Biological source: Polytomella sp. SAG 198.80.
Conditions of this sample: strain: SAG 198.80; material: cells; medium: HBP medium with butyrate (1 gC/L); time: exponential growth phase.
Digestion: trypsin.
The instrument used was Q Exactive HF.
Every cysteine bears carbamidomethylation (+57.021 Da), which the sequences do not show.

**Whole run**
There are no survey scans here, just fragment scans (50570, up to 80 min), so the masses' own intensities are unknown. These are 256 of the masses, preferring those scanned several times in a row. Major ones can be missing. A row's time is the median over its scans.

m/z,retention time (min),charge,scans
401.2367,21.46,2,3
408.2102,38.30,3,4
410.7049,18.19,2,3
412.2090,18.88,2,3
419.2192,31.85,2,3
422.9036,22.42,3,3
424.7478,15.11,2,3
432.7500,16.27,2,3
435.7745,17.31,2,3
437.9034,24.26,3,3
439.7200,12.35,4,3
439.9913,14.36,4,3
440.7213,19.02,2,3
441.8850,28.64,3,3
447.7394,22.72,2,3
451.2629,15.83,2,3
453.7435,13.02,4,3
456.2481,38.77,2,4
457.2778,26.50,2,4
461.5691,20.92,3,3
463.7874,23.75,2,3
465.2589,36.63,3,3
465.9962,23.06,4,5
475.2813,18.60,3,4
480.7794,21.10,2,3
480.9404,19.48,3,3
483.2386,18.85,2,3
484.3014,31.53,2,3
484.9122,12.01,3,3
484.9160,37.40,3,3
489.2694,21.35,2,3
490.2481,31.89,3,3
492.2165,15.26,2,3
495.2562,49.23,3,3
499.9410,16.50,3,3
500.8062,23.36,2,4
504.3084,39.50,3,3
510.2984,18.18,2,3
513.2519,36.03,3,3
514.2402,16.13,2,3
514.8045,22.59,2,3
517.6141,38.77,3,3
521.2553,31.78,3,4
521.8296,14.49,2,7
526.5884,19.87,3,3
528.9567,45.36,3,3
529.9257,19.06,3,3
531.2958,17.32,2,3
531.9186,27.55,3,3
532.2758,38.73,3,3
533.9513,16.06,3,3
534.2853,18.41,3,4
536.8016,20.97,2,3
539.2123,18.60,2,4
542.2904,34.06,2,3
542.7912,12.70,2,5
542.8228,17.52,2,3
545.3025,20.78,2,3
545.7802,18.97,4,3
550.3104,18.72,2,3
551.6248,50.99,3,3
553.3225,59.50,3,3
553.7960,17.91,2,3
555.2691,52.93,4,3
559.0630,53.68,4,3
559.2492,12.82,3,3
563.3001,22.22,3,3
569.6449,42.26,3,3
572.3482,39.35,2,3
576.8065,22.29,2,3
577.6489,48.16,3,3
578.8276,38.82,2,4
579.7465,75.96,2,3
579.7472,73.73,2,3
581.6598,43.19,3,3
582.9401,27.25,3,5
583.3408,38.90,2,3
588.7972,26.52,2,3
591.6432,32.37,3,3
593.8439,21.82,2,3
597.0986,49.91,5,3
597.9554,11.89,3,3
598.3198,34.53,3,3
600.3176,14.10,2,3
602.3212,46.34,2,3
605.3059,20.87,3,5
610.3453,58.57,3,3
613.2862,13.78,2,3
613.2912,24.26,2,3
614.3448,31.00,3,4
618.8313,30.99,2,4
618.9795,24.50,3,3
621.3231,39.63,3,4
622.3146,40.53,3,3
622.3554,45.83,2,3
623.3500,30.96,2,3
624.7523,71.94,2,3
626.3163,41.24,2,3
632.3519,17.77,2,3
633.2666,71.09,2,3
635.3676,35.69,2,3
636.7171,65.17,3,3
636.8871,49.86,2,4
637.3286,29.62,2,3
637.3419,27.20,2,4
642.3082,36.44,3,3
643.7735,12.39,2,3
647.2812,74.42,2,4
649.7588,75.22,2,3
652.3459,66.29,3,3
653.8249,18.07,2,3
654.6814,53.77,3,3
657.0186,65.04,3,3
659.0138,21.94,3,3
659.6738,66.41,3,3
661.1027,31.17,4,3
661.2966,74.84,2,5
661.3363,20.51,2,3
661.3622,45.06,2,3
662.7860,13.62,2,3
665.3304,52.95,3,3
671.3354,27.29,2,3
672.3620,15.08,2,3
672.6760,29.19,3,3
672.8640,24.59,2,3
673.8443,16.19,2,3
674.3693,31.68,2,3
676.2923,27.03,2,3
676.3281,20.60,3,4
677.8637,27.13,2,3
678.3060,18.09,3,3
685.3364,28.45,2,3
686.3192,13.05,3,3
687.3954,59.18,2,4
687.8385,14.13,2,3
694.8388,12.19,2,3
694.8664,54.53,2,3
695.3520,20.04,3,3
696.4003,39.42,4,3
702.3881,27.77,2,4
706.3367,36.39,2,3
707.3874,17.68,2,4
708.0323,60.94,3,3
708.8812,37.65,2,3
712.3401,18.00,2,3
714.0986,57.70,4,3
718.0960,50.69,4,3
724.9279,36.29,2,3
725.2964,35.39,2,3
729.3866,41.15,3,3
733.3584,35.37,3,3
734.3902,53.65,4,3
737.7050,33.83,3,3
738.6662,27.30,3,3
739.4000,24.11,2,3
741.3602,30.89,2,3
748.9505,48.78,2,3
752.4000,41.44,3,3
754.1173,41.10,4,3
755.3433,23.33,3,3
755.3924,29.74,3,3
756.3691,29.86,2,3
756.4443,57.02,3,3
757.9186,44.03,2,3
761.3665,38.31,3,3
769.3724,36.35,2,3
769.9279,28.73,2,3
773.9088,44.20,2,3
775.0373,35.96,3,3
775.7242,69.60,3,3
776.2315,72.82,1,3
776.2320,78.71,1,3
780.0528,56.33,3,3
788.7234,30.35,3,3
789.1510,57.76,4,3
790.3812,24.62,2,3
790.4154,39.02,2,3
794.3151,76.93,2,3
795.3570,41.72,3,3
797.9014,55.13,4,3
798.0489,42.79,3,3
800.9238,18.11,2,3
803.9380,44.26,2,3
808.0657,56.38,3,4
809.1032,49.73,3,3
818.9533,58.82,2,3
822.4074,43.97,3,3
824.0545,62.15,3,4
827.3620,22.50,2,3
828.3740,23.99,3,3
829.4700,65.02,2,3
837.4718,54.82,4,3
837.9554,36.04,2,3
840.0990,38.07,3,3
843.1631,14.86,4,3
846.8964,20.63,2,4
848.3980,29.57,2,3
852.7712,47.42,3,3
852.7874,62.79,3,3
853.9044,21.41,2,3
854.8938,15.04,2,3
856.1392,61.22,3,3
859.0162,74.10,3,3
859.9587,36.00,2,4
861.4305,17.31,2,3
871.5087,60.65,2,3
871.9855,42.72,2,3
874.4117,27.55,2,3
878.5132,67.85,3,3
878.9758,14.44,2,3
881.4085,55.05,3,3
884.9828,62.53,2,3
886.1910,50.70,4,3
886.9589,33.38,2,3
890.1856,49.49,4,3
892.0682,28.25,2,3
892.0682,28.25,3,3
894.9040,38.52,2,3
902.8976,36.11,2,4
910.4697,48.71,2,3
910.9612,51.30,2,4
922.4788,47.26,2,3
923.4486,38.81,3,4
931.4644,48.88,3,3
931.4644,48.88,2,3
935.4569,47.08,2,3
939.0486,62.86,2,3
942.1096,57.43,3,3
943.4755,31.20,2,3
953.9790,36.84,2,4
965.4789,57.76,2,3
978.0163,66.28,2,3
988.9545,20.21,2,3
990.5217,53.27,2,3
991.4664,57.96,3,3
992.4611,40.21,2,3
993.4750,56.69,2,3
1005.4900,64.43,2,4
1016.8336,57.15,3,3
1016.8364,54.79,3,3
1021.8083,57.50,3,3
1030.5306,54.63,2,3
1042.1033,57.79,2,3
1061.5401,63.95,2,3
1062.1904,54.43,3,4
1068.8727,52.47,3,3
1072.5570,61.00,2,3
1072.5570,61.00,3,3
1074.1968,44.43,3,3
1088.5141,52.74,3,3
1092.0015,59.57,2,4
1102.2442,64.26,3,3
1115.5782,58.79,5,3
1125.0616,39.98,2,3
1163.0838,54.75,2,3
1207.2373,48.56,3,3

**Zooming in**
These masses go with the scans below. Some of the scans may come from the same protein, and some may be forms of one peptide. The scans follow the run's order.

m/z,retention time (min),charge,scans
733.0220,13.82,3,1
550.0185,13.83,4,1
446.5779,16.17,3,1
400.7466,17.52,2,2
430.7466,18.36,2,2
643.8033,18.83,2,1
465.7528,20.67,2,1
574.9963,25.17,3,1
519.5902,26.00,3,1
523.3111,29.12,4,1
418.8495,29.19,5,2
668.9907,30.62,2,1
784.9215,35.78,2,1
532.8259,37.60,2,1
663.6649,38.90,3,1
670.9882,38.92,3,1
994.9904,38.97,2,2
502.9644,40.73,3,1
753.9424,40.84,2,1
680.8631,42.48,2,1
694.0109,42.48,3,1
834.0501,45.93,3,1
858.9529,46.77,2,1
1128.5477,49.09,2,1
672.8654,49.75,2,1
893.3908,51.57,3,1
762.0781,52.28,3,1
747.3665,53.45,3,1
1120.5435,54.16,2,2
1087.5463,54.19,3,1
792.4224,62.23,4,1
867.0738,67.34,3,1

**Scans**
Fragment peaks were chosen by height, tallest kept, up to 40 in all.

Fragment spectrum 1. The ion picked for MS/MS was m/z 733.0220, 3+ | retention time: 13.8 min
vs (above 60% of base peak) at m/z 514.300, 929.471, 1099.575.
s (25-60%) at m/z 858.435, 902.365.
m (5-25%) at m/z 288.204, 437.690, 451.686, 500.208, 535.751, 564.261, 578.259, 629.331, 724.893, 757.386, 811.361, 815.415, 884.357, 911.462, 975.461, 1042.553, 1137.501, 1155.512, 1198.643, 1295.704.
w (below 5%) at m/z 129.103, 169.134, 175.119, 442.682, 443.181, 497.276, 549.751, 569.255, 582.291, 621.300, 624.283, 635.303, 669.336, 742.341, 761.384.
Labelled peaks: 1099.575 is y10+ | 929.471 is y8+ | 514.300 is y4+ | 858.435 is y7+ | 902.365 is b7+ | 1295.704 is y12+ | 1155.512 is b10+ | 1042.553 is y9+ | 757.386 is y6+ | 1198.643 is y11+ | 1137.501 is b10-H2O+ | 451.686 is b7++ | 884.357 is b7-H2O+ | 629.331 is y5+ | 578.259 is b10++ | 500.208 is b8++ | 288.204 is y2+ | 911.462 is y8-H2O+ | 549.751 is b9++ | 742.341 is b6+ | 175.119 is y1+ | 569.255 is b10-H2O++ | 497.276 is y4-NH3+ | 443.181 is b7-H2O++ 13C | 442.682 is b7-H2O++
Suggested sequence: KCHTNTCPVGIATQDPELR (confident, 99%)
Protein: Glutamine amidotransferase type-2 domain-containing protein (PPAR00522_LOCUS19650, A0A7S0VRE8, Polytomella parva)

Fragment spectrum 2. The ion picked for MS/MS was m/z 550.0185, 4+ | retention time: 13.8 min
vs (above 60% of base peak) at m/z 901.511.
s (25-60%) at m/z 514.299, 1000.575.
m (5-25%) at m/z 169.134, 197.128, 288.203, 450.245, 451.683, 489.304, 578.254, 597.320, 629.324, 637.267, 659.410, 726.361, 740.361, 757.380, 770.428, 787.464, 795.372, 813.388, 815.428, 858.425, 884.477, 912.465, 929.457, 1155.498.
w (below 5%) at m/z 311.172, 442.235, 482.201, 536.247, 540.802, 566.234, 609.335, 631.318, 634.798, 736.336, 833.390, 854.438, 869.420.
The same neutral mass as scan 1, at another charge and at about the same time. The peaks in common include scan 1's b10+, b10++, y2+, y4+, y5+, y6+, y7+ and y8+.
Labelled peaks: 514.299 is y4+ | 578.254 is b10++ | 1155.498 is b10+ | 629.324 is y5+ | 858.425 is y7+ | 740.361 is y6-NH3+ | 451.683 is b7++ | 288.203 is y2+ | 929.457 is y8+ | 757.380 is y6+ | 833.390 is b15-H2O++ | 634.798 is b11++
Suggested sequence: KCHTNTCPVGIATQDPELR (probable, 90%)
Protein: Glutamine amidotransferase type-2 domain-containing protein (PPAR00522_LOCUS19650, A0A7S0VRE8, Polytomella parva)

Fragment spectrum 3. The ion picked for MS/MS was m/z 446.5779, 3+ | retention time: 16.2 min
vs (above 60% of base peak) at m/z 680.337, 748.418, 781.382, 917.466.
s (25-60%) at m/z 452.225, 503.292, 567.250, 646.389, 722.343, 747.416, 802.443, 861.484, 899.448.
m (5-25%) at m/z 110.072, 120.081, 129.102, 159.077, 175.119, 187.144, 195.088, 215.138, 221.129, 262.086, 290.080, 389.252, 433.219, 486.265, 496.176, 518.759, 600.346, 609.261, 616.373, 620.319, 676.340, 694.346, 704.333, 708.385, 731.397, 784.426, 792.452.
Labelled peaks: 917.466 is y8+ | 802.443 is y7+ | 503.292 is y4+ | 899.448 is y8-H2O+ | 722.343 is b7+ | 175.119 is y1+ | 784.426 is y7-H2O+ | 486.265 is y4-NH3+ | 389.252 is y3+ | 616.373 is y5+ | 694.346 is a7+ | 110.072 is immonium H | 704.333 is b7-H2O+ | 518.759 is y9-H2O++
Suggested sequence: LLGHN(deam)GEINTLR (confident, 99%)
Protein: Glutamine amidotransferase type-2 domain-containing protein (PPAR00522_LOCUS19650, A0A7S0VRE8, Polytomella parva)

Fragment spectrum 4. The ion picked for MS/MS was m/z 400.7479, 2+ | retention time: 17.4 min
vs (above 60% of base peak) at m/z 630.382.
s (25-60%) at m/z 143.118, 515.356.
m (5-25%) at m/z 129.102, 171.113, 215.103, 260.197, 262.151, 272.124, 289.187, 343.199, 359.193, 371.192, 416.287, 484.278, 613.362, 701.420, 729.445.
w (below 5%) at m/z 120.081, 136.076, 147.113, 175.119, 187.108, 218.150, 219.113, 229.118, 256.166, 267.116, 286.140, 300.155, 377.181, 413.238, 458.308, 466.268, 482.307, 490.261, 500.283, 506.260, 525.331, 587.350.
Labelled peaks: 630.382 is y6+ | 515.356 is y5+ | 143.118 is a2+ | 272.124 is internal DVG | 371.192 is internal VDVG | 260.197 is y2+ | 416.287 is y4+ | 613.362 is y6-NH3+ | 171.113 is b2+ | 129.102 is y1-H2O+ | 215.103 is internal VD | 729.445 is y7+ | 147.113 is y1+ | 286.140 is b3+ | 256.166 is internal VGV | 187.108 is internal VD-CO
Suggested sequence: AVDVGVLK (confident, 99%)
Protein: Glutamine amidotransferase type-2 domain-containing protein (PPAR00522_LOCUS19650, A0A7S0VRE8, Polytomella parva)

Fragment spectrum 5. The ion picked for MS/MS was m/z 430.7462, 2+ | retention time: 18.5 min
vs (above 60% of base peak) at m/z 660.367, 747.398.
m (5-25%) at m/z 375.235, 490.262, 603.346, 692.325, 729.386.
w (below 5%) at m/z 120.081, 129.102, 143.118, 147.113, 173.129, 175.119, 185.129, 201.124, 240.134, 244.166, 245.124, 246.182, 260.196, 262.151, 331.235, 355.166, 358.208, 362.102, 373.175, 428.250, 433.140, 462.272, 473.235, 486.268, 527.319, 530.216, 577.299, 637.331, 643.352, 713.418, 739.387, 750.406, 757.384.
Labelled peaks: 747.398 is y7+ | 660.367 is y6+ | 490.262 is y4+ | 375.235 is y3+ | 729.386 is y7-H2O+ | 603.346 is y5+ | 173.129 is a2+ | 373.175 is internal SGID | 175.119 is y1+ | 201.124 is b2+ | 240.134 is b3-H2O+ | 473.235 is y4-NH3+ | 245.124 is y2-NH3+ | 358.208 is y3-NH3+ | 262.151 is y2+
Suggested sequence: LSGIDLSR (confident, 99%)
Protein: Glutamine amidotransferase type-2 domain-containing protein (PPAR00522_LOCUS19650, A0A7S0VRE8, Polytomella parva)

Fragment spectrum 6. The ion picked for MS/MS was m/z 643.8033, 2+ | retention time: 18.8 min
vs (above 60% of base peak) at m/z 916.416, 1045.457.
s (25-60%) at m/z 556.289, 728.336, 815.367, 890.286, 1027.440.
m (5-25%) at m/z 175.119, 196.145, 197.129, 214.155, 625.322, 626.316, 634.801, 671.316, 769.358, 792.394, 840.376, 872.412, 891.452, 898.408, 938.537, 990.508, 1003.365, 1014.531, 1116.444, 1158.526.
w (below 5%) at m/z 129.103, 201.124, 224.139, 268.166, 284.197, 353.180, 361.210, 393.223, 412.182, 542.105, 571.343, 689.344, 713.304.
Labelled peaks: 1045.457 is y9+ | 916.416 is y8+ | 815.367 is y7+ | 556.289 is y4+ | 728.336 is y6+ | 1027.440 is y9-H2O+ | 634.801 is p-H2O++ | 671.316 is y5+ | 214.155 is a2+ | 175.119 is y1+ | 898.408 is y8-H2O+ | 224.139 is b2-H2O+ | 393.223 is y3+ | 353.180 is b3-H2O+ | 713.304 is b7-H2O+
Suggested sequence: QLETSGDYAFR (confident, 99%)
Protein: Glutamine amidotransferase type-2 domain-containing protein (PPAR00522_LOCUS19650, A0A7S0VRE8, Polytomella parva)

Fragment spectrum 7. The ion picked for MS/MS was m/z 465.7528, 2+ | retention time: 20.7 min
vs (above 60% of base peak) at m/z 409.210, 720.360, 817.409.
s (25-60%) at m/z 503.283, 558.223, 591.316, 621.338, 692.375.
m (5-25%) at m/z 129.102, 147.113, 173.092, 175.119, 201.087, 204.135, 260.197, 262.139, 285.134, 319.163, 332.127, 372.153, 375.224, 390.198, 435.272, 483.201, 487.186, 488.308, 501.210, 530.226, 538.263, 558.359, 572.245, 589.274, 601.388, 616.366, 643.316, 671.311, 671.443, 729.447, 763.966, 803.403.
Labelled peaks: 817.409 is y7+ | 720.360 is y6+ | 409.210 is y7++ | 591.316 is y5+ | 558.223 is internal PEMEA | 671.311 is b6+ | 643.316 is a6+ | 201.087 is internal EA | 487.186 is internal PEME | 147.113 is y1+ | 332.127 is internal MEA | 129.102 is y1-H2O+ | 173.092 is internal EA-CO | 260.197 is y2+
Suggested sequence: IPEMEALK (confident, 99%)
Protein: Glutamine amidotransferase type-2 domain-containing protein (PPAR00522_LOCUS19650, A0A7S0VRE8, Polytomella parva)
Further peaks fit a co-eluting peptide: HFSEAQAGEFLR [z=3] - 175.119 is y1+ | 285.134 is b2+ | 435.272 is y3+ | 501.210 is b4+ | 572.245 is b5+ | 621.338 is y5+ | 692.375 is y6+

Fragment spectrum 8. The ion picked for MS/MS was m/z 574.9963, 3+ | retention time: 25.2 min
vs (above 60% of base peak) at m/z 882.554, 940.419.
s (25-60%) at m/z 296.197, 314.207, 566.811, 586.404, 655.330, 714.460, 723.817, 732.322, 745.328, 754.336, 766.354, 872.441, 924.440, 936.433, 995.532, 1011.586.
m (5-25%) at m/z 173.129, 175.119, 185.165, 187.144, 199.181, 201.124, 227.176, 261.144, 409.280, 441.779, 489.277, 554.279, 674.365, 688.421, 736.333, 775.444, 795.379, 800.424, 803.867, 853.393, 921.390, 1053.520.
Labelled peaks: 882.554 is y8+ | 1011.586 is y9+ | 586.404 is y5+ | 714.460 is y6+ | 655.330 is internal PLESVE | 441.779 is y8++ | 175.119 is y1+
Suggested sequence: SVPLESVEPAQAIVKR (probable, 90%)
Protein: Glutamine amidotransferase type-2 domain-containing protein (PPAR00522_LOCUS19650, A0A7S0VRE8, Polytomella parva)

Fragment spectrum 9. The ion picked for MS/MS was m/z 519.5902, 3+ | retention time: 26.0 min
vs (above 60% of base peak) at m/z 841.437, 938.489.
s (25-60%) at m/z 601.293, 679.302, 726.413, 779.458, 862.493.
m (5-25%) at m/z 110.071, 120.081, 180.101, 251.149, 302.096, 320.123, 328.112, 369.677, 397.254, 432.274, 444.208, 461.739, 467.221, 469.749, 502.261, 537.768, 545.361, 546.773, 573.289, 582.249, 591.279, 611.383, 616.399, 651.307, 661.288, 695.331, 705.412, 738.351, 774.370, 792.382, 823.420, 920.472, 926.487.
Labelled peaks: 938.489 is y8+ | 841.437 is y7+ | 679.302 is internal PDDTIH | 726.413 is y6+ | 397.254 is y3+ | 469.749 is y8++ | 120.081 is immonium F | 302.096 is internal GDE | 920.472 is y8-H2O+ | 251.149 is internal IH | 611.383 is y5+ | 823.420 is y7-H2O+ | 320.123 is b3+ | 328.112 is internal PDD | 110.071 is immonium H | 467.221 is internal DTIH
Suggested sequence: FGDEGLPDDTIHIK (probable, 90%)
Protein: Glutamine amidotransferase type-2 domain-containing protein (PPAR00522_LOCUS19650, A0A7S0VRE8, Polytomella parva)

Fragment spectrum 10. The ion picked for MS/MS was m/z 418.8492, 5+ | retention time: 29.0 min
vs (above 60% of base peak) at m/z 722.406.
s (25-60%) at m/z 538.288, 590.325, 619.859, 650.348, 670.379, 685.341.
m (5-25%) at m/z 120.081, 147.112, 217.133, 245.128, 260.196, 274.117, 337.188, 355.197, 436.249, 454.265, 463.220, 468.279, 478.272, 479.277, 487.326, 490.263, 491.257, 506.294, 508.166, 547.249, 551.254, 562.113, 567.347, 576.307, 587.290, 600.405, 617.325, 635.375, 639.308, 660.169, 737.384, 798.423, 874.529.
Labelled peaks: 619.859 is y11++ | 670.379 is y12++ | 260.196 is y2+ | 478.272 is internal HLVQ | 436.249 is b5-H2O+ | 874.529 is y7+ | 468.279 is internal PVSAL | 355.197 is internal PVSA | 567.347 is b6+ | 454.265 is b5+ | 506.294 is y8++ | 487.326 is y4+ | 600.405 is y5+ | 147.112 is y1+
Suggested sequence: VPVSALLATGAVHHHLVQLK (confident, 99%)
Protein: Glutamine amidotransferase type-2 domain-containing protein (PPAR00522_LOCUS19650, A0A7S0VRE8, Polytomella parva)

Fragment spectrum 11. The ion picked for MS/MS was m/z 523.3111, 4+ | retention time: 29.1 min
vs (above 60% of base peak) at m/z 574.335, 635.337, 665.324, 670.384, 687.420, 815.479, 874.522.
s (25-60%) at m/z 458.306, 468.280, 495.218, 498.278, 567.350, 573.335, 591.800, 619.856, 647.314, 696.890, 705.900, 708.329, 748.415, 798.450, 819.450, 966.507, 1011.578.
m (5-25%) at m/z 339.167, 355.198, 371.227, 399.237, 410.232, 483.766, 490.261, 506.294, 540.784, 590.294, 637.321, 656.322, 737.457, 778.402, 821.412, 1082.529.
Same neutral mass as scan 10, at another charge and at about the same time. Shared peaks include that scan's b6+, y7+, y8++, y11++ and y12++.
Labelled peaks: 670.384 is y12++ | 874.522 is y7+ | 619.856 is y11++ | 1011.578 is y8+ | 468.280 is internal PVSAL | 567.350 is b6+ | 696.890 is y13-H2O++ | 705.900 is y13++ | 737.457 is y6+ | 355.198 is internal PVSA | 506.294 is y8++ | 371.227 is y3-NH3+
Suggested sequence: VPVSALLATGAVHHHLVQLK (probable, 90%)
Protein: Glutamine amidotransferase type-2 domain-containing protein (PPAR00522_LOCUS19650, A0A7S0VRE8, Polytomella parva)

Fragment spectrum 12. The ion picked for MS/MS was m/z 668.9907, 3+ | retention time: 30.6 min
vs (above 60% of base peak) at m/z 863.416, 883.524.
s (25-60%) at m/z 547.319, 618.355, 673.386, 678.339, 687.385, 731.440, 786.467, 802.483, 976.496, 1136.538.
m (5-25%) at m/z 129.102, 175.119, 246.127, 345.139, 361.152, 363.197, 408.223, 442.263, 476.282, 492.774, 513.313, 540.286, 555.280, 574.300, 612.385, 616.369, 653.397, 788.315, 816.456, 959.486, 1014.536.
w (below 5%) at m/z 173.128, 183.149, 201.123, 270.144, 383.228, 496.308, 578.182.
Labelled peaks: 618.355 is y6+ | 731.440 is y7+ | 547.319 is y5+ | 802.483 is y8+ | 555.280 is b6+ | 476.282 is y4+ | 345.139 is b4+ | 363.197 is y3+ | 175.119 is y1+
Suggested sequence: TGGEPLGSM(ox)GNDAALAALSTR (probable, 90%)
Protein: Glutamine amidotransferase type-2 domain-containing protein (PPAR00522_LOCUS19650, A0A7S0VRE8, Polytomella parva)
Further peaks fit a co-eluting peptide: KSVQMIM(ox)TSTPIGAVEGLK [z=3] - 574.300 is b5+ | 616.369 is y6+ | 673.386 is y7+ | 687.385 is b6+ | 786.467 is y8+ | 883.524 is y9+

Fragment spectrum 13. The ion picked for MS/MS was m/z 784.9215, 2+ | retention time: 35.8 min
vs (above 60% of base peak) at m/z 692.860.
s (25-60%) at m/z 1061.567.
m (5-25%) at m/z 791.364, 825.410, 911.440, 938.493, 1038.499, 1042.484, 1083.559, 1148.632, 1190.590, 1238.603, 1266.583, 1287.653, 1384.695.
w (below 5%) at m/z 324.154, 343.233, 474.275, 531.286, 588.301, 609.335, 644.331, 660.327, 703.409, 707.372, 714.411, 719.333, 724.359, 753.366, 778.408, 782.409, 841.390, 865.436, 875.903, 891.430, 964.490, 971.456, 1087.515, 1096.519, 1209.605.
Labelled peaks: 692.860 is y12++ | 1061.567 is y9+ | 1287.653 is y11+ | 1190.590 is y10+ | 1384.695 is y12+ | 644.331 is y11++ | 531.286 is y9++ | 865.436 is y7+ | 343.233 is y3+ | 474.275 is y4+ | 324.154 is internal PPE | 588.301 is internal PVYVE
Suggested sequence: AIPPEPVYVEMPVK (confident, 99%)
Protein: Glutamine amidotransferase type-2 domain-containing protein (PPAR00522_LOCUS19650, A0A7S0VRE8, Polytomella parva)

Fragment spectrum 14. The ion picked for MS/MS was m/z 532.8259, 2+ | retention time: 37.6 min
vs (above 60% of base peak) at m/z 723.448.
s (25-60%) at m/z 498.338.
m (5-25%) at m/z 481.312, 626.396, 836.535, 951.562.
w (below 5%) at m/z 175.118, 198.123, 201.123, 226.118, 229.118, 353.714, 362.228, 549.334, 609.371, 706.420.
Labelled peaks: 723.448 is y6+ | 498.338 is y4+ | 951.562 is y8+ | 836.535 is y7+ | 626.396 is y5+ | 481.312 is y4-NH3+ | 362.228 is y6++ | 226.118 is internal PQ | 229.118 is b2+ | 609.371 is y5-NH3+ | 706.420 is y6-NH3+ | 201.123 is a2+ | 353.714 is y6-NH3++ | 175.118 is y1+ | 198.123 is internal PQ-CO | 549.334 is internal PQPLL
Suggested sequence: LDLPQPLLR (confident, 99%)
Protein: Glutamine amidotransferase type-2 domain-containing protein (PPAR00522_LOCUS19650, A0A7S0VRE8, Polytomella parva)

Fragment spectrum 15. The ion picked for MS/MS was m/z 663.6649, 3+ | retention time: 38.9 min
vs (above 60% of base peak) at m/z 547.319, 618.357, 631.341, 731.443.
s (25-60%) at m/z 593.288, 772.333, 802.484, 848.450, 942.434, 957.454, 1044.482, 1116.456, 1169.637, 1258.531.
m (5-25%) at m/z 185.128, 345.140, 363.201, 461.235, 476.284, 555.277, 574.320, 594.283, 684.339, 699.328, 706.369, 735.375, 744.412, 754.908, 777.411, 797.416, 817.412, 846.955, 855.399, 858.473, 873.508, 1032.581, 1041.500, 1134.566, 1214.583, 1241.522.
Compared with scan 12, the neutral mass is about 15.98 Da lighter. Recurring here: that scan's b4+, b6+, y3+, y4+, y5+, y6+, y7+ and y8+.
Labelled peaks: 618.357 is y6+ | 731.443 is y7+ | 547.319 is y5+ | 802.484 is y8+ | 1116.456 is b12+ | 1258.531 is b14+ | 476.284 is y4+ | 1241.522 is b14-NH3+ | 345.140 is b4+ | 555.277 is b6+ | 873.508 is y9+ | 185.128 is internal AL | 363.201 is y3+ | 594.283 is b7-H2O+ | 699.328 is b8+
Suggested sequence: TGGEPLGSMGNDAALAALSTR (confident, 99%)
Protein: Glutamine amidotransferase type-2 domain-containing protein (PPAR00522_LOCUS19650, A0A7S0VRE8, Polytomella parva)

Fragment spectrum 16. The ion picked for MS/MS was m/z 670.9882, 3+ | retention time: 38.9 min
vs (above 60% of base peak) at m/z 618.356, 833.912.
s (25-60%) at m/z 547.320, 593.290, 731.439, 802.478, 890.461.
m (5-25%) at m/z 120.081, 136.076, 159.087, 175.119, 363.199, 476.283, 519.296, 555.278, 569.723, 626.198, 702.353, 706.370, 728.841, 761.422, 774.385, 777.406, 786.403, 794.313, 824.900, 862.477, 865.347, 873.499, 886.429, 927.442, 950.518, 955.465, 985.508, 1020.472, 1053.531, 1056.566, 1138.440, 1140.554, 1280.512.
Against scan 15, the neutral mass is about 21.97 Da heavier. Shared peaks include that scan's b6+, y3+, y4+, y5+, y6+, y7+ and y8+. Shifted by that mass: scan 15's b12+ to 1138.440, b14+ to 1280.512.
Labelled peaks: 833.912 is y17++ | 618.356 is y6+ | 731.439 is y7+ | 547.320 is y5+ | 802.478 is y8+ | 728.841 is y15++ | 1280.512 is b14+ | 824.900 is y17-H2O++ | 476.283 is y4+ | 1138.440 is b12+ | 955.465 is y20++ | 363.199 is y3+ | 555.278 is b6+ | 175.119 is y1+
Suggested sequence: TGGEPLGSMGNDAALAALSTR with a sodium ion in place of a proton (+21.982 Da); the site is not settled (probable, 90%)
Protein: Glutamine amidotransferase type-2 domain-containing protein (PPAR00522_LOCUS19650, A0A7S0VRE8, Polytomella parva)

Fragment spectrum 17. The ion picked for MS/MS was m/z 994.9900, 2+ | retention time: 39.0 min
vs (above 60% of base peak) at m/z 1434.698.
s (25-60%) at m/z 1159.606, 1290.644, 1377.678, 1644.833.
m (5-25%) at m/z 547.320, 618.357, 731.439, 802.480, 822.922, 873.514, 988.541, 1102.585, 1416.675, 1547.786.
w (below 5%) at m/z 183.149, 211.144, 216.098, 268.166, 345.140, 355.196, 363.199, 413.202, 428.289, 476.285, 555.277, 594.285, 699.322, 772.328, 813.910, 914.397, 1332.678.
The same neutral mass as scan 15, at another charge and at about the same time. Recurring here: scan 15's b6+, y3+, y4+, y5+, y6+, y7+, y8+ and y9+.
Labelled peaks: 1434.698 is y15+ | 1159.606 is y12+ | 1377.678 is y14+ | 1290.644 is y13+ | 1644.833 is y17+ | 873.514 is y9+ | 822.922 is y17++ | 1547.786 is y16+ | 988.541 is y10+ | 1102.585 is y11+ | 618.357 is y6+ | 802.480 is y8+ | 731.439 is y7+ | 547.320 is y5+ | 813.910 is y17-H2O++ | 476.285 is y4+ | 363.199 is y3+ | 345.140 is b4+ | 183.149 is internal PL-CO | 355.196 is internal PLGS | 216.098 is b3+ | 594.285 is b7-H2O+ | 555.277 is b6+ | 268.166 is internal PLG | 211.144 is internal PL
Suggested sequence: TGGEPLGSMGNDAALAALSTR (confident, 99%)
Protein: Glutamine amidotransferase type-2 domain-containing protein (PPAR00522_LOCUS19650, A0A7S0VRE8, Polytomella parva)

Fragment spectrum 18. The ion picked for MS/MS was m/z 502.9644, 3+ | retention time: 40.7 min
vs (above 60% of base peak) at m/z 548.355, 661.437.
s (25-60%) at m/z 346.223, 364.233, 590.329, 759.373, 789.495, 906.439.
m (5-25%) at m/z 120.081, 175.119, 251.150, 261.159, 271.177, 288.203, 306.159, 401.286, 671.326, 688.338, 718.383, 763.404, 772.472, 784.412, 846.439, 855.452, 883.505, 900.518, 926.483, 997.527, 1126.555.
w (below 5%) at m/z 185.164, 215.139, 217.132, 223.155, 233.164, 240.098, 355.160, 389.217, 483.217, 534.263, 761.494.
Labelled peaks: 548.355 is y4+ | 661.437 is y5+ | 364.233 is b3+ | 789.495 is y6+ | 590.329 is b5+ | 346.223 is b3-H2O+ | 772.472 is y6-NH3+ | 251.150 is b2+ | 846.439 is b7+ | 401.286 is y3+ | 718.383 is b6+ | 175.119 is y1+ | 288.203 is y2+ | 271.177 is y2-NH3+ | 261.159 is internal LF | 120.081 is immonium F | 233.164 is internal LF-CO | 389.217 is internal QLF | 355.160 is internal PEQ | 483.217 is internal PEQQ | 223.155 is a2+
Suggested sequence: HLLPEQQLFILR (confident, 99%)
Protein: Glutamine amidotransferase type-2 domain-containing protein (PPAR00522_LOCUS19650, A0A7S0VRE8, Polytomella parva)

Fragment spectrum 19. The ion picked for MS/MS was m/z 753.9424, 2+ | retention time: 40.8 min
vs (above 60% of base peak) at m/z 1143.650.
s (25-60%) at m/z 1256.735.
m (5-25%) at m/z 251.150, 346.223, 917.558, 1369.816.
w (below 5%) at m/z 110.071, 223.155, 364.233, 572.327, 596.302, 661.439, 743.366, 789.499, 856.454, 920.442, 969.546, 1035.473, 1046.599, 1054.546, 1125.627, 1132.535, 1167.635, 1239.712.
The same neutral mass as scan 18, at another charge and at about the same time. Recurring here: that scan's b2+, b3+, y5+ and y6+.
Labelled peaks: 1143.650 is y9+ | 1256.735 is y10+ | 1369.816 is y11+ | 346.223 is b3-H2O+ | 917.558 is y7+ | 251.150 is b2+ | 1046.599 is y8+ | 223.155 is a2+ | 364.233 is b3+ | 1239.712 is y10-NH3+ | 596.302 is internal PEQQL | 743.366 is internal PEQQLF | 572.327 is y9++ | 789.499 is y6+ | 110.071 is immonium H | 661.439 is y5+
Suggested sequence: HLLPEQQLFILR (confident, 99%)
Protein: Glutamine amidotransferase type-2 domain-containing protein (PPAR00522_LOCUS19650, A0A7S0VRE8, Polytomella parva)

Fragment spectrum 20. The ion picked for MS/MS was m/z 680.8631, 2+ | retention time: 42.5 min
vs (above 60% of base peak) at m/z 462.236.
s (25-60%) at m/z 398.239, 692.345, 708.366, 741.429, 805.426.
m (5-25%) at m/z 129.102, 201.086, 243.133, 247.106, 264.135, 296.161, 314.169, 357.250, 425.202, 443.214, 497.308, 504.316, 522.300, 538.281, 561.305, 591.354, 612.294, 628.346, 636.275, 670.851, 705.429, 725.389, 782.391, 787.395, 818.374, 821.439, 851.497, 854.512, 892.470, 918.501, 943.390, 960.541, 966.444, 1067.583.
Labelled peaks: 462.236 is y4+ | 398.239 is y4-CH4SO+ | 692.345 is y6+ | 805.426 is y7+ | 741.429 is y7-CH4SO+ | 918.501 is y8+ | 561.305 is y5+ | 854.512 is y8-CH4SO+ | 628.346 is y6-CH4SO+ | 443.214 is b4+ | 314.169 is b3+ | 201.086 is b2+ | 425.202 is b4-H2O+ | 296.161 is b3-H2O+ | 497.308 is y5-CH4SO+ | 129.102 is y1-H2O+ | 538.281 is b5-H2O+
Suggested sequence: EALELLMVPM(ox)AK (confident, 99%)
Protein: Glutamine amidotransferase type-2 domain-containing protein (PPAR00522_LOCUS19650, A0A7S0VRE8, Polytomella parva)

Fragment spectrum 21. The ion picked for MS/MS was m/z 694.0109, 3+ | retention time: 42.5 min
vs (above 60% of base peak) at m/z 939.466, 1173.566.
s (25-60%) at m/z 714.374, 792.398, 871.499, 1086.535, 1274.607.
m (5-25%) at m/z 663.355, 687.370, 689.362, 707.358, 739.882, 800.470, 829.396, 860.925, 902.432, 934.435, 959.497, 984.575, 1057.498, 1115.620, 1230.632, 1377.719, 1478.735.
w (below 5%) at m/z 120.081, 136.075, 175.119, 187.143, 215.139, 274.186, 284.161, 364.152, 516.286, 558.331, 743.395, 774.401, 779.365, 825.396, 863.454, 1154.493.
Labelled peaks: 714.374 is y6+ | 902.432 is y17-CH4SO++ | 934.435 is y17++ | 1057.498 is y9+ | 860.925 is y16++ | 829.396 is y7+ | 825.396 is y15++ | 175.119 is y1+ | 274.186 is y2+
Suggested sequence: VIM(ox)ASEVGVVDIDPEDVVR and a sodium ion in place of a proton (+21.982 Da), position not fixed by the fragments (possible, 40%)
Protein: Glutamine amidotransferase type-2 domain-containing protein (PPAR00522_LOCUS19650, A0A7S0VRE8, Polytomella parva), if the peptide is right

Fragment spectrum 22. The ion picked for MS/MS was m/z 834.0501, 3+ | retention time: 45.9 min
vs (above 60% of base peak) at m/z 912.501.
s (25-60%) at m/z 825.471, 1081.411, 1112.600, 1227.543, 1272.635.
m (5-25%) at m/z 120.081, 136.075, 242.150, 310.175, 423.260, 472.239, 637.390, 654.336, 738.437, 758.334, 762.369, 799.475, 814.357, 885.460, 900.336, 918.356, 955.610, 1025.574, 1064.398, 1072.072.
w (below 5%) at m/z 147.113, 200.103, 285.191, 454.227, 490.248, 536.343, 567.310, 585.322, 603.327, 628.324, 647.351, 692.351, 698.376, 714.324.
Labelled peaks: 912.501 is y8+ | 1112.600 is y10+ | 825.471 is y7+ | 1081.411 is b10+ | 1272.635 is y11+ | 1025.574 is y9+ | 918.356 is b9+ | 900.336 is b9-H2O+ | 310.175 is y2+ | 1064.398 is b10-NH3+ | 120.081 is immonium F | 242.150 is internal AGI | 637.390 is y5+ | 738.437 is y6+ | 136.075 is immonium Y | 423.260 is y3+ | 758.334 is b8+ | 536.343 is y4+ | 628.324 is y11-NH3++ | 147.113 is y1+ | 200.103 is b3+
Suggested sequence: AAGITDNDCYFCSLSSTTLIYK (confident, 99%)
Protein: Glutamine amidotransferase type-2 domain-containing protein (PPAR00522_LOCUS19650, A0A7S0VRE8, Polytomella parva)

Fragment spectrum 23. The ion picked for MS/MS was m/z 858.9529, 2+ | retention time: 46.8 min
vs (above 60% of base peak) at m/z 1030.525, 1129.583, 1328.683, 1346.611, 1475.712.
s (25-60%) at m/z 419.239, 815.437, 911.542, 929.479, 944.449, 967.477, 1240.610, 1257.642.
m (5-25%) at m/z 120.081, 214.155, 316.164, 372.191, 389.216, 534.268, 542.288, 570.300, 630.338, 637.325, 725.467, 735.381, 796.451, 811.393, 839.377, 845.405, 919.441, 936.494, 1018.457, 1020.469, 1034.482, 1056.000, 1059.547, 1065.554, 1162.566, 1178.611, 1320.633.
Labelled peaks: 1030.525 is y9+ | 1129.583 is y10+ | 1328.683 is y12+ | 419.239 is y3+ | 1257.642 is y11+ | 815.437 is y7+ | 929.479 is y8+ | 1240.610 is y11-NH3+ | 372.191 is b3-NH3+ | 389.216 is b3+ | 120.081 is immonium F | 214.155 is a2+ | 570.300 is b5-H2O+ | 534.268 is y4+
Suggested sequence: QLFAQVTNPAIDPFR (confident, 99%)
Protein: Glutamine amidotransferase type-2 domain-containing protein (PPAR00522_LOCUS19650, A0A7S0VRE8, Polytomella parva)

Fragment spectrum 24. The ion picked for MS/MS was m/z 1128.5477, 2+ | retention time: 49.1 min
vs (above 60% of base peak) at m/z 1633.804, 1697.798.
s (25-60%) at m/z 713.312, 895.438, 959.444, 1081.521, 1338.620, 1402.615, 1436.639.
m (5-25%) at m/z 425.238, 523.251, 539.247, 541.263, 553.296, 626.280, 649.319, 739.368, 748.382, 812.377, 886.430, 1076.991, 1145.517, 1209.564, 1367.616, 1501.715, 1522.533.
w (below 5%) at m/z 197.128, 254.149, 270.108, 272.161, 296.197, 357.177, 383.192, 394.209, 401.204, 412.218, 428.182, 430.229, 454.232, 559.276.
Labelled peaks: 1697.798 is y15+ | 1081.521 is y10-CH4SO+ | 1402.615 is y12+ | 1338.620 is y12-CH4SO+ | 713.312 is y7+ | 959.444 is y9+ | 1501.715 is y13+ | 1145.517 is y10+ | 541.263 is b6-H2O+ | 812.377 is y8+ | 748.382 is y8-CH4SO+ | 626.280 is y6+ | 553.296 is internal PVVEQ | 539.247 is y5+ | 425.238 is internal EPVV | 412.218 is b5-H2O+ | 430.229 is b5+ | 559.276 is b6+ | 296.197 is internal PVV | 254.149 is b3-H2O+ | 272.161 is b3+ | 401.204 is internal LGTE | 197.128 is internal PV | 357.177 is internal VEQ
Suggested sequence: SALGTEPVVEQWFVSSTGSM(ox)K (confident, 99%)
Protein: Glutamine amidotransferase type-2 domain-containing protein (PPAR00522_LOCUS19650, A0A7S0VRE8, Polytomella parva)

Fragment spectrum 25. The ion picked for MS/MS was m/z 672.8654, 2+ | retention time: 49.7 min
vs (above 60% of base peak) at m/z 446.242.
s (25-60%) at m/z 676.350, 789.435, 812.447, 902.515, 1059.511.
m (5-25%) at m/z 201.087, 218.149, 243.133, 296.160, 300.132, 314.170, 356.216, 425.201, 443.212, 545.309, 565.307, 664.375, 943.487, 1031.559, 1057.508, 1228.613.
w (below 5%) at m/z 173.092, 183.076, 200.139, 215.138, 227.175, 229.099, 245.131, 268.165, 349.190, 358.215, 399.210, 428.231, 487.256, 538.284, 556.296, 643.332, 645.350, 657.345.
Compared with scan 20, this peptide measures about 16.00 Da lighter. The peaks in common include that scan's b2+, b3+ and b4+. Shifted by that mass: scan 20's y4+ to 446.242, y5+ to 545.309, y6+ to 676.350, y7+ to 789.435, y8+ to 902.515.
Labelled peaks: 446.242 is y4+ | 789.435 is y7+ | 902.515 is y8+ | 676.350 is y6+ | 545.309 is y5+ | 1031.559 is y9+ | 243.133 is internal LE | 425.201 is b4-H2O+ | 201.087 is b2+ | 356.216 is internal LEL | 314.170 is b3+ | 296.160 is b3-H2O+ | 443.212 is b4+ | 218.149 is y2+ | 538.284 is b5-H2O+ | 349.190 is y3+ | 173.092 is a2+ | 229.099 is internal PM | 358.215 is internal LLM | 428.231 is y4-H2O+ | 227.175 is internal LL | 215.138 is internal LE-CO | 556.296 is b5+ | 245.131 is internal LM | 183.076 is b2-H2O+ | 200.139 is y2-H2O+ | 487.256 is internal ELLM
Suggested sequence: EALELLMVPMAK (confident, 99%)
Protein: Glutamine amidotransferase type-2 domain-containing protein (PPAR00522_LOCUS19650, A0A7S0VRE8, Polytomella parva)

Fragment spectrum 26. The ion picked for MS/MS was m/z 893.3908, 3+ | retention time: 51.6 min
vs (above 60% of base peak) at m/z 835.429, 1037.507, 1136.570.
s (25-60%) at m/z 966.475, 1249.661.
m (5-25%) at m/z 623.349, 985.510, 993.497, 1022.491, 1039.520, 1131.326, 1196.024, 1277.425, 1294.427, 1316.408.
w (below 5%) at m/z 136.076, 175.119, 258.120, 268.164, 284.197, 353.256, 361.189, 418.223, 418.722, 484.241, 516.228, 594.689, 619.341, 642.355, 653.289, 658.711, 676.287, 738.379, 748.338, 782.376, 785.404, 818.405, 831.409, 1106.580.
Labelled peaks: 1037.507 is y9+ | 835.429 is y7+ | 1136.570 is y10+ | 1249.661 is y11+ | 966.475 is y8+ | 623.349 is y5+ | 1316.408 is b14+ | 1022.491 is y20++ | 738.379 is y6+ | 818.405 is y7-NH3+ | 175.119 is y1+ | 284.197 is internal GIL | 418.223 is y7++
Suggested sequence: GACGCESNTGDGAGILVAMPDTFLSR plus a sodium ion in place of a proton (+21.982 Da), site not determined (possible, 40%)
Protein: Glutamine amidotransferase type-2 domain-containing protein (PPAR00522_LOCUS19650, A0A7S0VRE8, Polytomella parva), if the peptide is right

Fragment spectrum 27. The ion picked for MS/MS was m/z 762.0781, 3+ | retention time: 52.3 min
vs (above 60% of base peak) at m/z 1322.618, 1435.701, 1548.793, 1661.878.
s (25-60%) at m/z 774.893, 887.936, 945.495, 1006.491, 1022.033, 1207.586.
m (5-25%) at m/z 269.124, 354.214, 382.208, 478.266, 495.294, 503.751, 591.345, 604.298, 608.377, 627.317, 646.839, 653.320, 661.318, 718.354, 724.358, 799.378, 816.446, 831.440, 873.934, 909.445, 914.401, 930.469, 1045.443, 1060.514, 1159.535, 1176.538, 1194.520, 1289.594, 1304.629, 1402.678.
Labelled peaks: 1435.701 is y12+ | 1548.793 is y13+ | 1322.618 is y11+ | 1661.878 is y14+ | 1207.586 is y10+ | 945.495 is y8+ | 1022.033 is y18++ | 774.893 is y13++ | 1060.514 is y9+ | 831.440 is y14++ | 382.208 is internal PGNI | 718.354 is y12++ | 816.446 is y7+ | 269.124 is internal PGN | 608.377 is internal PGNILL | 604.298 is y10++
Suggested sequence: LQPGNILLLDFDEGRLVEDK (probable, 90%)
Protein: Glutamine amidotransferase type-2 domain-containing protein (PPAR00522_LOCUS19650, A0A7S0VRE8, Polytomella parva)

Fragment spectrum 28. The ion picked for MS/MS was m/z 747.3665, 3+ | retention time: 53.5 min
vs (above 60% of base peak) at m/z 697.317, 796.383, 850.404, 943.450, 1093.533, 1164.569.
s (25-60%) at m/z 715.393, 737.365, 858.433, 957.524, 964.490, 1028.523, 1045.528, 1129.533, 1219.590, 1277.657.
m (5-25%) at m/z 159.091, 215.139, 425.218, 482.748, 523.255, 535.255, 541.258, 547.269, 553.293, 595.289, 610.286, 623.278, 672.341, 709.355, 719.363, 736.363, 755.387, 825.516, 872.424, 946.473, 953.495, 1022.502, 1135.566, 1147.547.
Relative to scan 24, the neutral mass is about 16.00 Da lighter. Shifted by that mass: that scan's y5+ to 523.255, y6+ to 610.286, y7+ to 697.317, y8+ to 796.383, y9+ to 943.450.
Labelled peaks: 697.317 is y7+ | 943.450 is y9+ | 796.383 is y8+ | 1093.533 is b11-H2O+ | 1129.533 is y10+ | 610.286 is y6+ | 523.255 is y5+ | 755.387 is b8+ | 159.091 is immonium W | 541.258 is b6-H2O+ | 553.293 is internal PVVEQ
Suggested sequence: SALGTEPVVEQWFVSSTGSMK (probable, 90%)
Protein: Glutamine amidotransferase type-2 domain-containing protein (PPAR00522_LOCUS19650, A0A7S0VRE8, Polytomella parva)

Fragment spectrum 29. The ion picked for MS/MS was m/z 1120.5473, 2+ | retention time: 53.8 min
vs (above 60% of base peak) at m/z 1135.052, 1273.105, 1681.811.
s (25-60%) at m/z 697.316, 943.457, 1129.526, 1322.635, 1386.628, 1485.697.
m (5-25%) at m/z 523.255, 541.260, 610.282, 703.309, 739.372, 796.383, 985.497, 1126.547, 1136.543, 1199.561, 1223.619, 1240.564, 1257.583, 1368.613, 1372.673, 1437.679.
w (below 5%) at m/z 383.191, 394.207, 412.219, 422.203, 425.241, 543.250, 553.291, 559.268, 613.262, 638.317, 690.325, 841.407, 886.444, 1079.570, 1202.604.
Same neutral mass as scan 28, in a different charge state and at about the same time. Shared peaks include that scan's y5+, y6+, y7+, y8+, y9+ and y10+.
Labelled peaks: 1681.811 is y15+ | 1386.628 is y12+ | 1485.697 is y13+ | 1129.526 is y10+ | 697.316 is y7+ | 943.457 is y9+ | 796.383 is y8+ | 1257.583 is y11+ | 1368.613 is y12-H2O+ | 541.260 is b6-H2O+ | 610.282 is y6+ | 1240.564 is y11-NH3+ | 739.372 is internal PVVEQW | 523.255 is y5+ | 553.291 is internal PVVEQ | 841.407 is y15++ | 412.219 is b5-H2O+ | 422.203 is y4+ | 559.268 is b6+ | 543.250 is internal VEQW | 638.317 is b7-H2O+
Suggested sequence: SALGTEPVVEQWFVSSTGSMK (confident, 99%)
Protein: Glutamine amidotransferase type-2 domain-containing protein (PPAR00522_LOCUS19650, A0A7S0VRE8, Polytomella parva)

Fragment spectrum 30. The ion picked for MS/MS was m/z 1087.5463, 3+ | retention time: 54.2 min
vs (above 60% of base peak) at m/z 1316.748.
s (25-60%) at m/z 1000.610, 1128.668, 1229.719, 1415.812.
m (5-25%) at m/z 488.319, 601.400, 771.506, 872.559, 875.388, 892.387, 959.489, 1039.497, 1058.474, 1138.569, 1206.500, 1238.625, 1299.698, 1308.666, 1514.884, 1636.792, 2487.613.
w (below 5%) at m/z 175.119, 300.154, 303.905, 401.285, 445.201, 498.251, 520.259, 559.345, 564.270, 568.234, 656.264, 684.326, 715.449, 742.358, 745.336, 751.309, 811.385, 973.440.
Labelled peaks: 1316.748 is y12+ | 1415.812 is y13+ | 1128.668 is y10+ | 1229.719 is y11+ | 1000.610 is y9+ | 872.559 is y8+ | 771.506 is y7+ | 601.400 is y5+ | 1514.884 is y14+ | 488.319 is y4+ | 745.336 is b7+ | 401.285 is y3+ | 175.119 is y1+ | 445.201 is internal STQQ | 498.251 is b5-H2O+
Suggested sequence: LAETTDNFTSYSSNGSAVVSTQQTGILSLLR (probable, 90%)
Protein: Glutamine amidotransferase type-2 domain-containing protein (PPAR00522_LOCUS19650, A0A7S0VRE8, Polytomella parva)

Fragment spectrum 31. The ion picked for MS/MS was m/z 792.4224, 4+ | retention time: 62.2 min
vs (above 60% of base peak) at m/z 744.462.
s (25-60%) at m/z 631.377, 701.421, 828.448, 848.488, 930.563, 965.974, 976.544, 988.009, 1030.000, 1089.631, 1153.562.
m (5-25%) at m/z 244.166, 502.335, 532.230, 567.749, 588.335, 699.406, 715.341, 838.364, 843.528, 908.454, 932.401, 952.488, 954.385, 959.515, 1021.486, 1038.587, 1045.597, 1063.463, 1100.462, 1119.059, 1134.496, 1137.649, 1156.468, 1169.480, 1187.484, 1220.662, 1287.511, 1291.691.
Labelled peaks: 744.462 is y6+ | 988.009 is b19++ | 631.377 is y5+ | 828.448 is b7+ | 1153.562 is b22-H2O++ | 930.563 is y8+ | 1045.597 is y9+ | 952.488 is b18++ | 502.335 is y4+ | 1038.587 is b9+ | 1137.649 is b10+ | 1119.059 is b21++ | 843.528 is y7+ | 908.454 is y17-H2O++ | 699.406 is b6+
Suggested sequence: DTLQKLEPIVPVHSSDSGAFDSVLELLTR (probable, 90%)
Protein: Glutamine amidotransferase type-2 domain-containing protein (PPAR00522_LOCUS19650, A0A7S0VRE8, Polytomella parva)

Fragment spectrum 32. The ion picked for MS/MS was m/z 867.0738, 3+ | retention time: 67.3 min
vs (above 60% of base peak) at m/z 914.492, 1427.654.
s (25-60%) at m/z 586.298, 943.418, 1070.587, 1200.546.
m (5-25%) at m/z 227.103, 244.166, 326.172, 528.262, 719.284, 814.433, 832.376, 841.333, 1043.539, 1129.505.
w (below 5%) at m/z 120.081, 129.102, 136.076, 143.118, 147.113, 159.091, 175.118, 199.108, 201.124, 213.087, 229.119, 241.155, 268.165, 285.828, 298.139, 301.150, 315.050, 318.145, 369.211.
Labelled peaks: 586.298 is y5+ | 943.418 is y8+ | 1200.546 is y10+ | 1129.505 is y9+ | 244.166 is y2+ | 326.172 is b3+ | 298.139 is internal PEA | 201.124 is a2+ | 229.119 is b2+ | 147.113 is y1+ | 129.102 is y1-H2O+ | 159.091 is immonium W
Suggested sequence: DLPEVMMMLIPEAWQNDPNMPK (probable, 90%)
Protein: Glutamine amidotransferase type-2 domain-containing protein (PPAR00522_LOCUS19650, A0A7S0VRE8, Polytomella parva)

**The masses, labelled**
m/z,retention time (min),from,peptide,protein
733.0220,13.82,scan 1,KCHTNTCPVGIATQDPELR,Glutamine amidotransferase type-2 domain-containing protein (A0A7S0VRE8)
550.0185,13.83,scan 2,KCHTNTCPVGIATQDPELR,Glutamine amidotransferase type-2 domain-containing protein (A0A7S0VRE8)
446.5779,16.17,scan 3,LLGHN(deam)GEINTLR,Glutamine amidotransferase type-2 domain-containing protein (A0A7S0VRE8)
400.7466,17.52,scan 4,AVDVGVLK,Glutamine amidotransferase type-2 domain-containing protein (A0A7S0VRE8)
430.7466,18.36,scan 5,LSGIDLSR,Glutamine amidotransferase type-2 domain-containing protein (A0A7S0VRE8)
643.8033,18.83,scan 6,QLETSGDYAFR,Glutamine amidotransferase type-2 domain-containing protein (A0A7S0VRE8)
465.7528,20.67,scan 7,IPEMEALK,Glutamine amidotransferase type-2 domain-containing protein (A0A7S0VRE8)
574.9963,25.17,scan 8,SVPLESVEPAQAIVKR,Glutamine amidotransferase type-2 domain-containing protein (A0A7S0VRE8)
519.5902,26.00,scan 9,FGDEGLPDDTIHIK,Glutamine amidotransferase type-2 domain-containing protein (A0A7S0VRE8)
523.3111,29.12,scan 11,VPVSALLATGAVHHHLVQLK,Glutamine amidotransferase type-2 domain-containing protein (A0A7S0VRE8)
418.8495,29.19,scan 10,VPVSALLATGAVHHHLVQLK,Glutamine amidotransferase type-2 domain-containing protein (A0A7S0VRE8)
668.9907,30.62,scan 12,TGGEPLGSM(ox)GNDAALAALSTR,Glutamine amidotransferase type-2 domain-containing protein (A0A7S0VRE8)
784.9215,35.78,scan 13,AIPPEPVYVEMPVK,Glutamine amidotransferase type-2 domain-containing protein (A0A7S0VRE8)
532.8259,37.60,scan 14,LDLPQPLLR,Glutamine amidotransferase type-2 domain-containing protein (A0A7S0VRE8)
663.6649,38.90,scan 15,TGGEPLGSMGNDAALAALSTR,Glutamine amidotransferase type-2 domain-containing protein (A0A7S0VRE8)
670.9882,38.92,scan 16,TGGEPLGSMGNDAALAALSTR with a sodium ion in place of a proton (+21.982 Da) (unlocalised),Glutamine amidotransferase type-2 domain-containing protein (A0A7S0VRE8)
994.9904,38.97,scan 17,TGGEPLGSMGNDAALAALSTR,Glutamine amidotransferase type-2 domain-containing protein (A0A7S0VRE8)
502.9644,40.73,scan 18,HLLPEQQLFILR,Glutamine amidotransferase type-2 domain-containing protein (A0A7S0VRE8)
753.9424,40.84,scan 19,HLLPEQQLFILR,Glutamine amidotransferase type-2 domain-containing protein (A0A7S0VRE8)
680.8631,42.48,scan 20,EALELLMVPM(ox)AK,Glutamine amidotransferase type-2 domain-containing protein (A0A7S0VRE8)
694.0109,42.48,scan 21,VIM(ox)ASEVGVVDIDPEDVVR with a sodium ion in place of a proton (+21.982 Da) (unlocalised) (only a guess),"Glutamine amidotransferase type-2 domain-containing protein (A0A7S0VRE8), if the peptide is right"
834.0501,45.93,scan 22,AAGITDNDCYFCSLSSTTLIYK,Glutamine amidotransferase type-2 domain-containing protein (A0A7S0VRE8)
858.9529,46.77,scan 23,QLFAQVTNPAIDPFR,Glutamine amidotransferase type-2 domain-containing protein (A0A7S0VRE8)
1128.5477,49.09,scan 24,SALGTEPVVEQWFVSSTGSM(ox)K,Glutamine amidotransferase type-2 domain-containing protein (A0A7S0VRE8)
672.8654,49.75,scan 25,EALELLMVPMAK,Glutamine amidotransferase type-2 domain-containing protein (A0A7S0VRE8)
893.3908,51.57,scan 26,"GACGCESNTGDGAGILVAMPDTFLSR, carrying a sodium ion in place of a proton (+21.982 Da) at an undetermined site (only a guess)","Glutamine amidotransferase type-2 domain-containing protein (A0A7S0VRE8), if the peptide is right"
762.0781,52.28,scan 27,LQPGNILLLDFDEGRLVEDK,Glutamine amidotransferase type-2 domain-containing protein (A0A7S0VRE8)
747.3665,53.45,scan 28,SALGTEPVVEQWFVSSTGSMK,Glutamine amidotransferase type-2 domain-containing protein (A0A7S0VRE8)
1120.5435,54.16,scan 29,SALGTEPVVEQWFVSSTGSMK,Glutamine amidotransferase type-2 domain-containing protein (A0A7S0VRE8)
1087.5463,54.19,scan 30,LAETTDNFTSYSSNGSAVVSTQQTGILSLLR,Glutamine amidotransferase type-2 domain-containing protein (A0A7S0VRE8)
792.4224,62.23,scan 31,DTLQKLEPIVPVHSSDSGAFDSVLELLTR,Glutamine amidotransferase type-2 domain-containing protein (A0A7S0VRE8)
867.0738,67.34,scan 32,DLPEVMMMLIPEAWQNDPNMPK,Glutamine amidotransferase type-2 domain-containing protein (A0A7S0VRE8)

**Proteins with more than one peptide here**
- Scans 1, 2, 3, 4, 5, 6, 7, 8, 9, 10, 11, 12, 13, 14, 15, 16, 17, 18, 19, 20, 22, 23, 24, 25, 27, 28, 29, 30, 31 and 32: 21 peptides of Glutamine amidotransferase type-2 domain-containing protein (PPAR00522_LOCUS19650, A0A7S0VRE8, Polytomella parva). These scans cover residues 211-243, 252-273, 320-331, 354-382, 386-407, 481-500, 540-570, 580-612, 622-636, 664-680, 739-758, 823-830, 904-914, 972-987, 1244-1262, 1318-1325, 1370-1383 and 1401-1414 of its 1701 residues. Scans 21 and 26 may belong here too.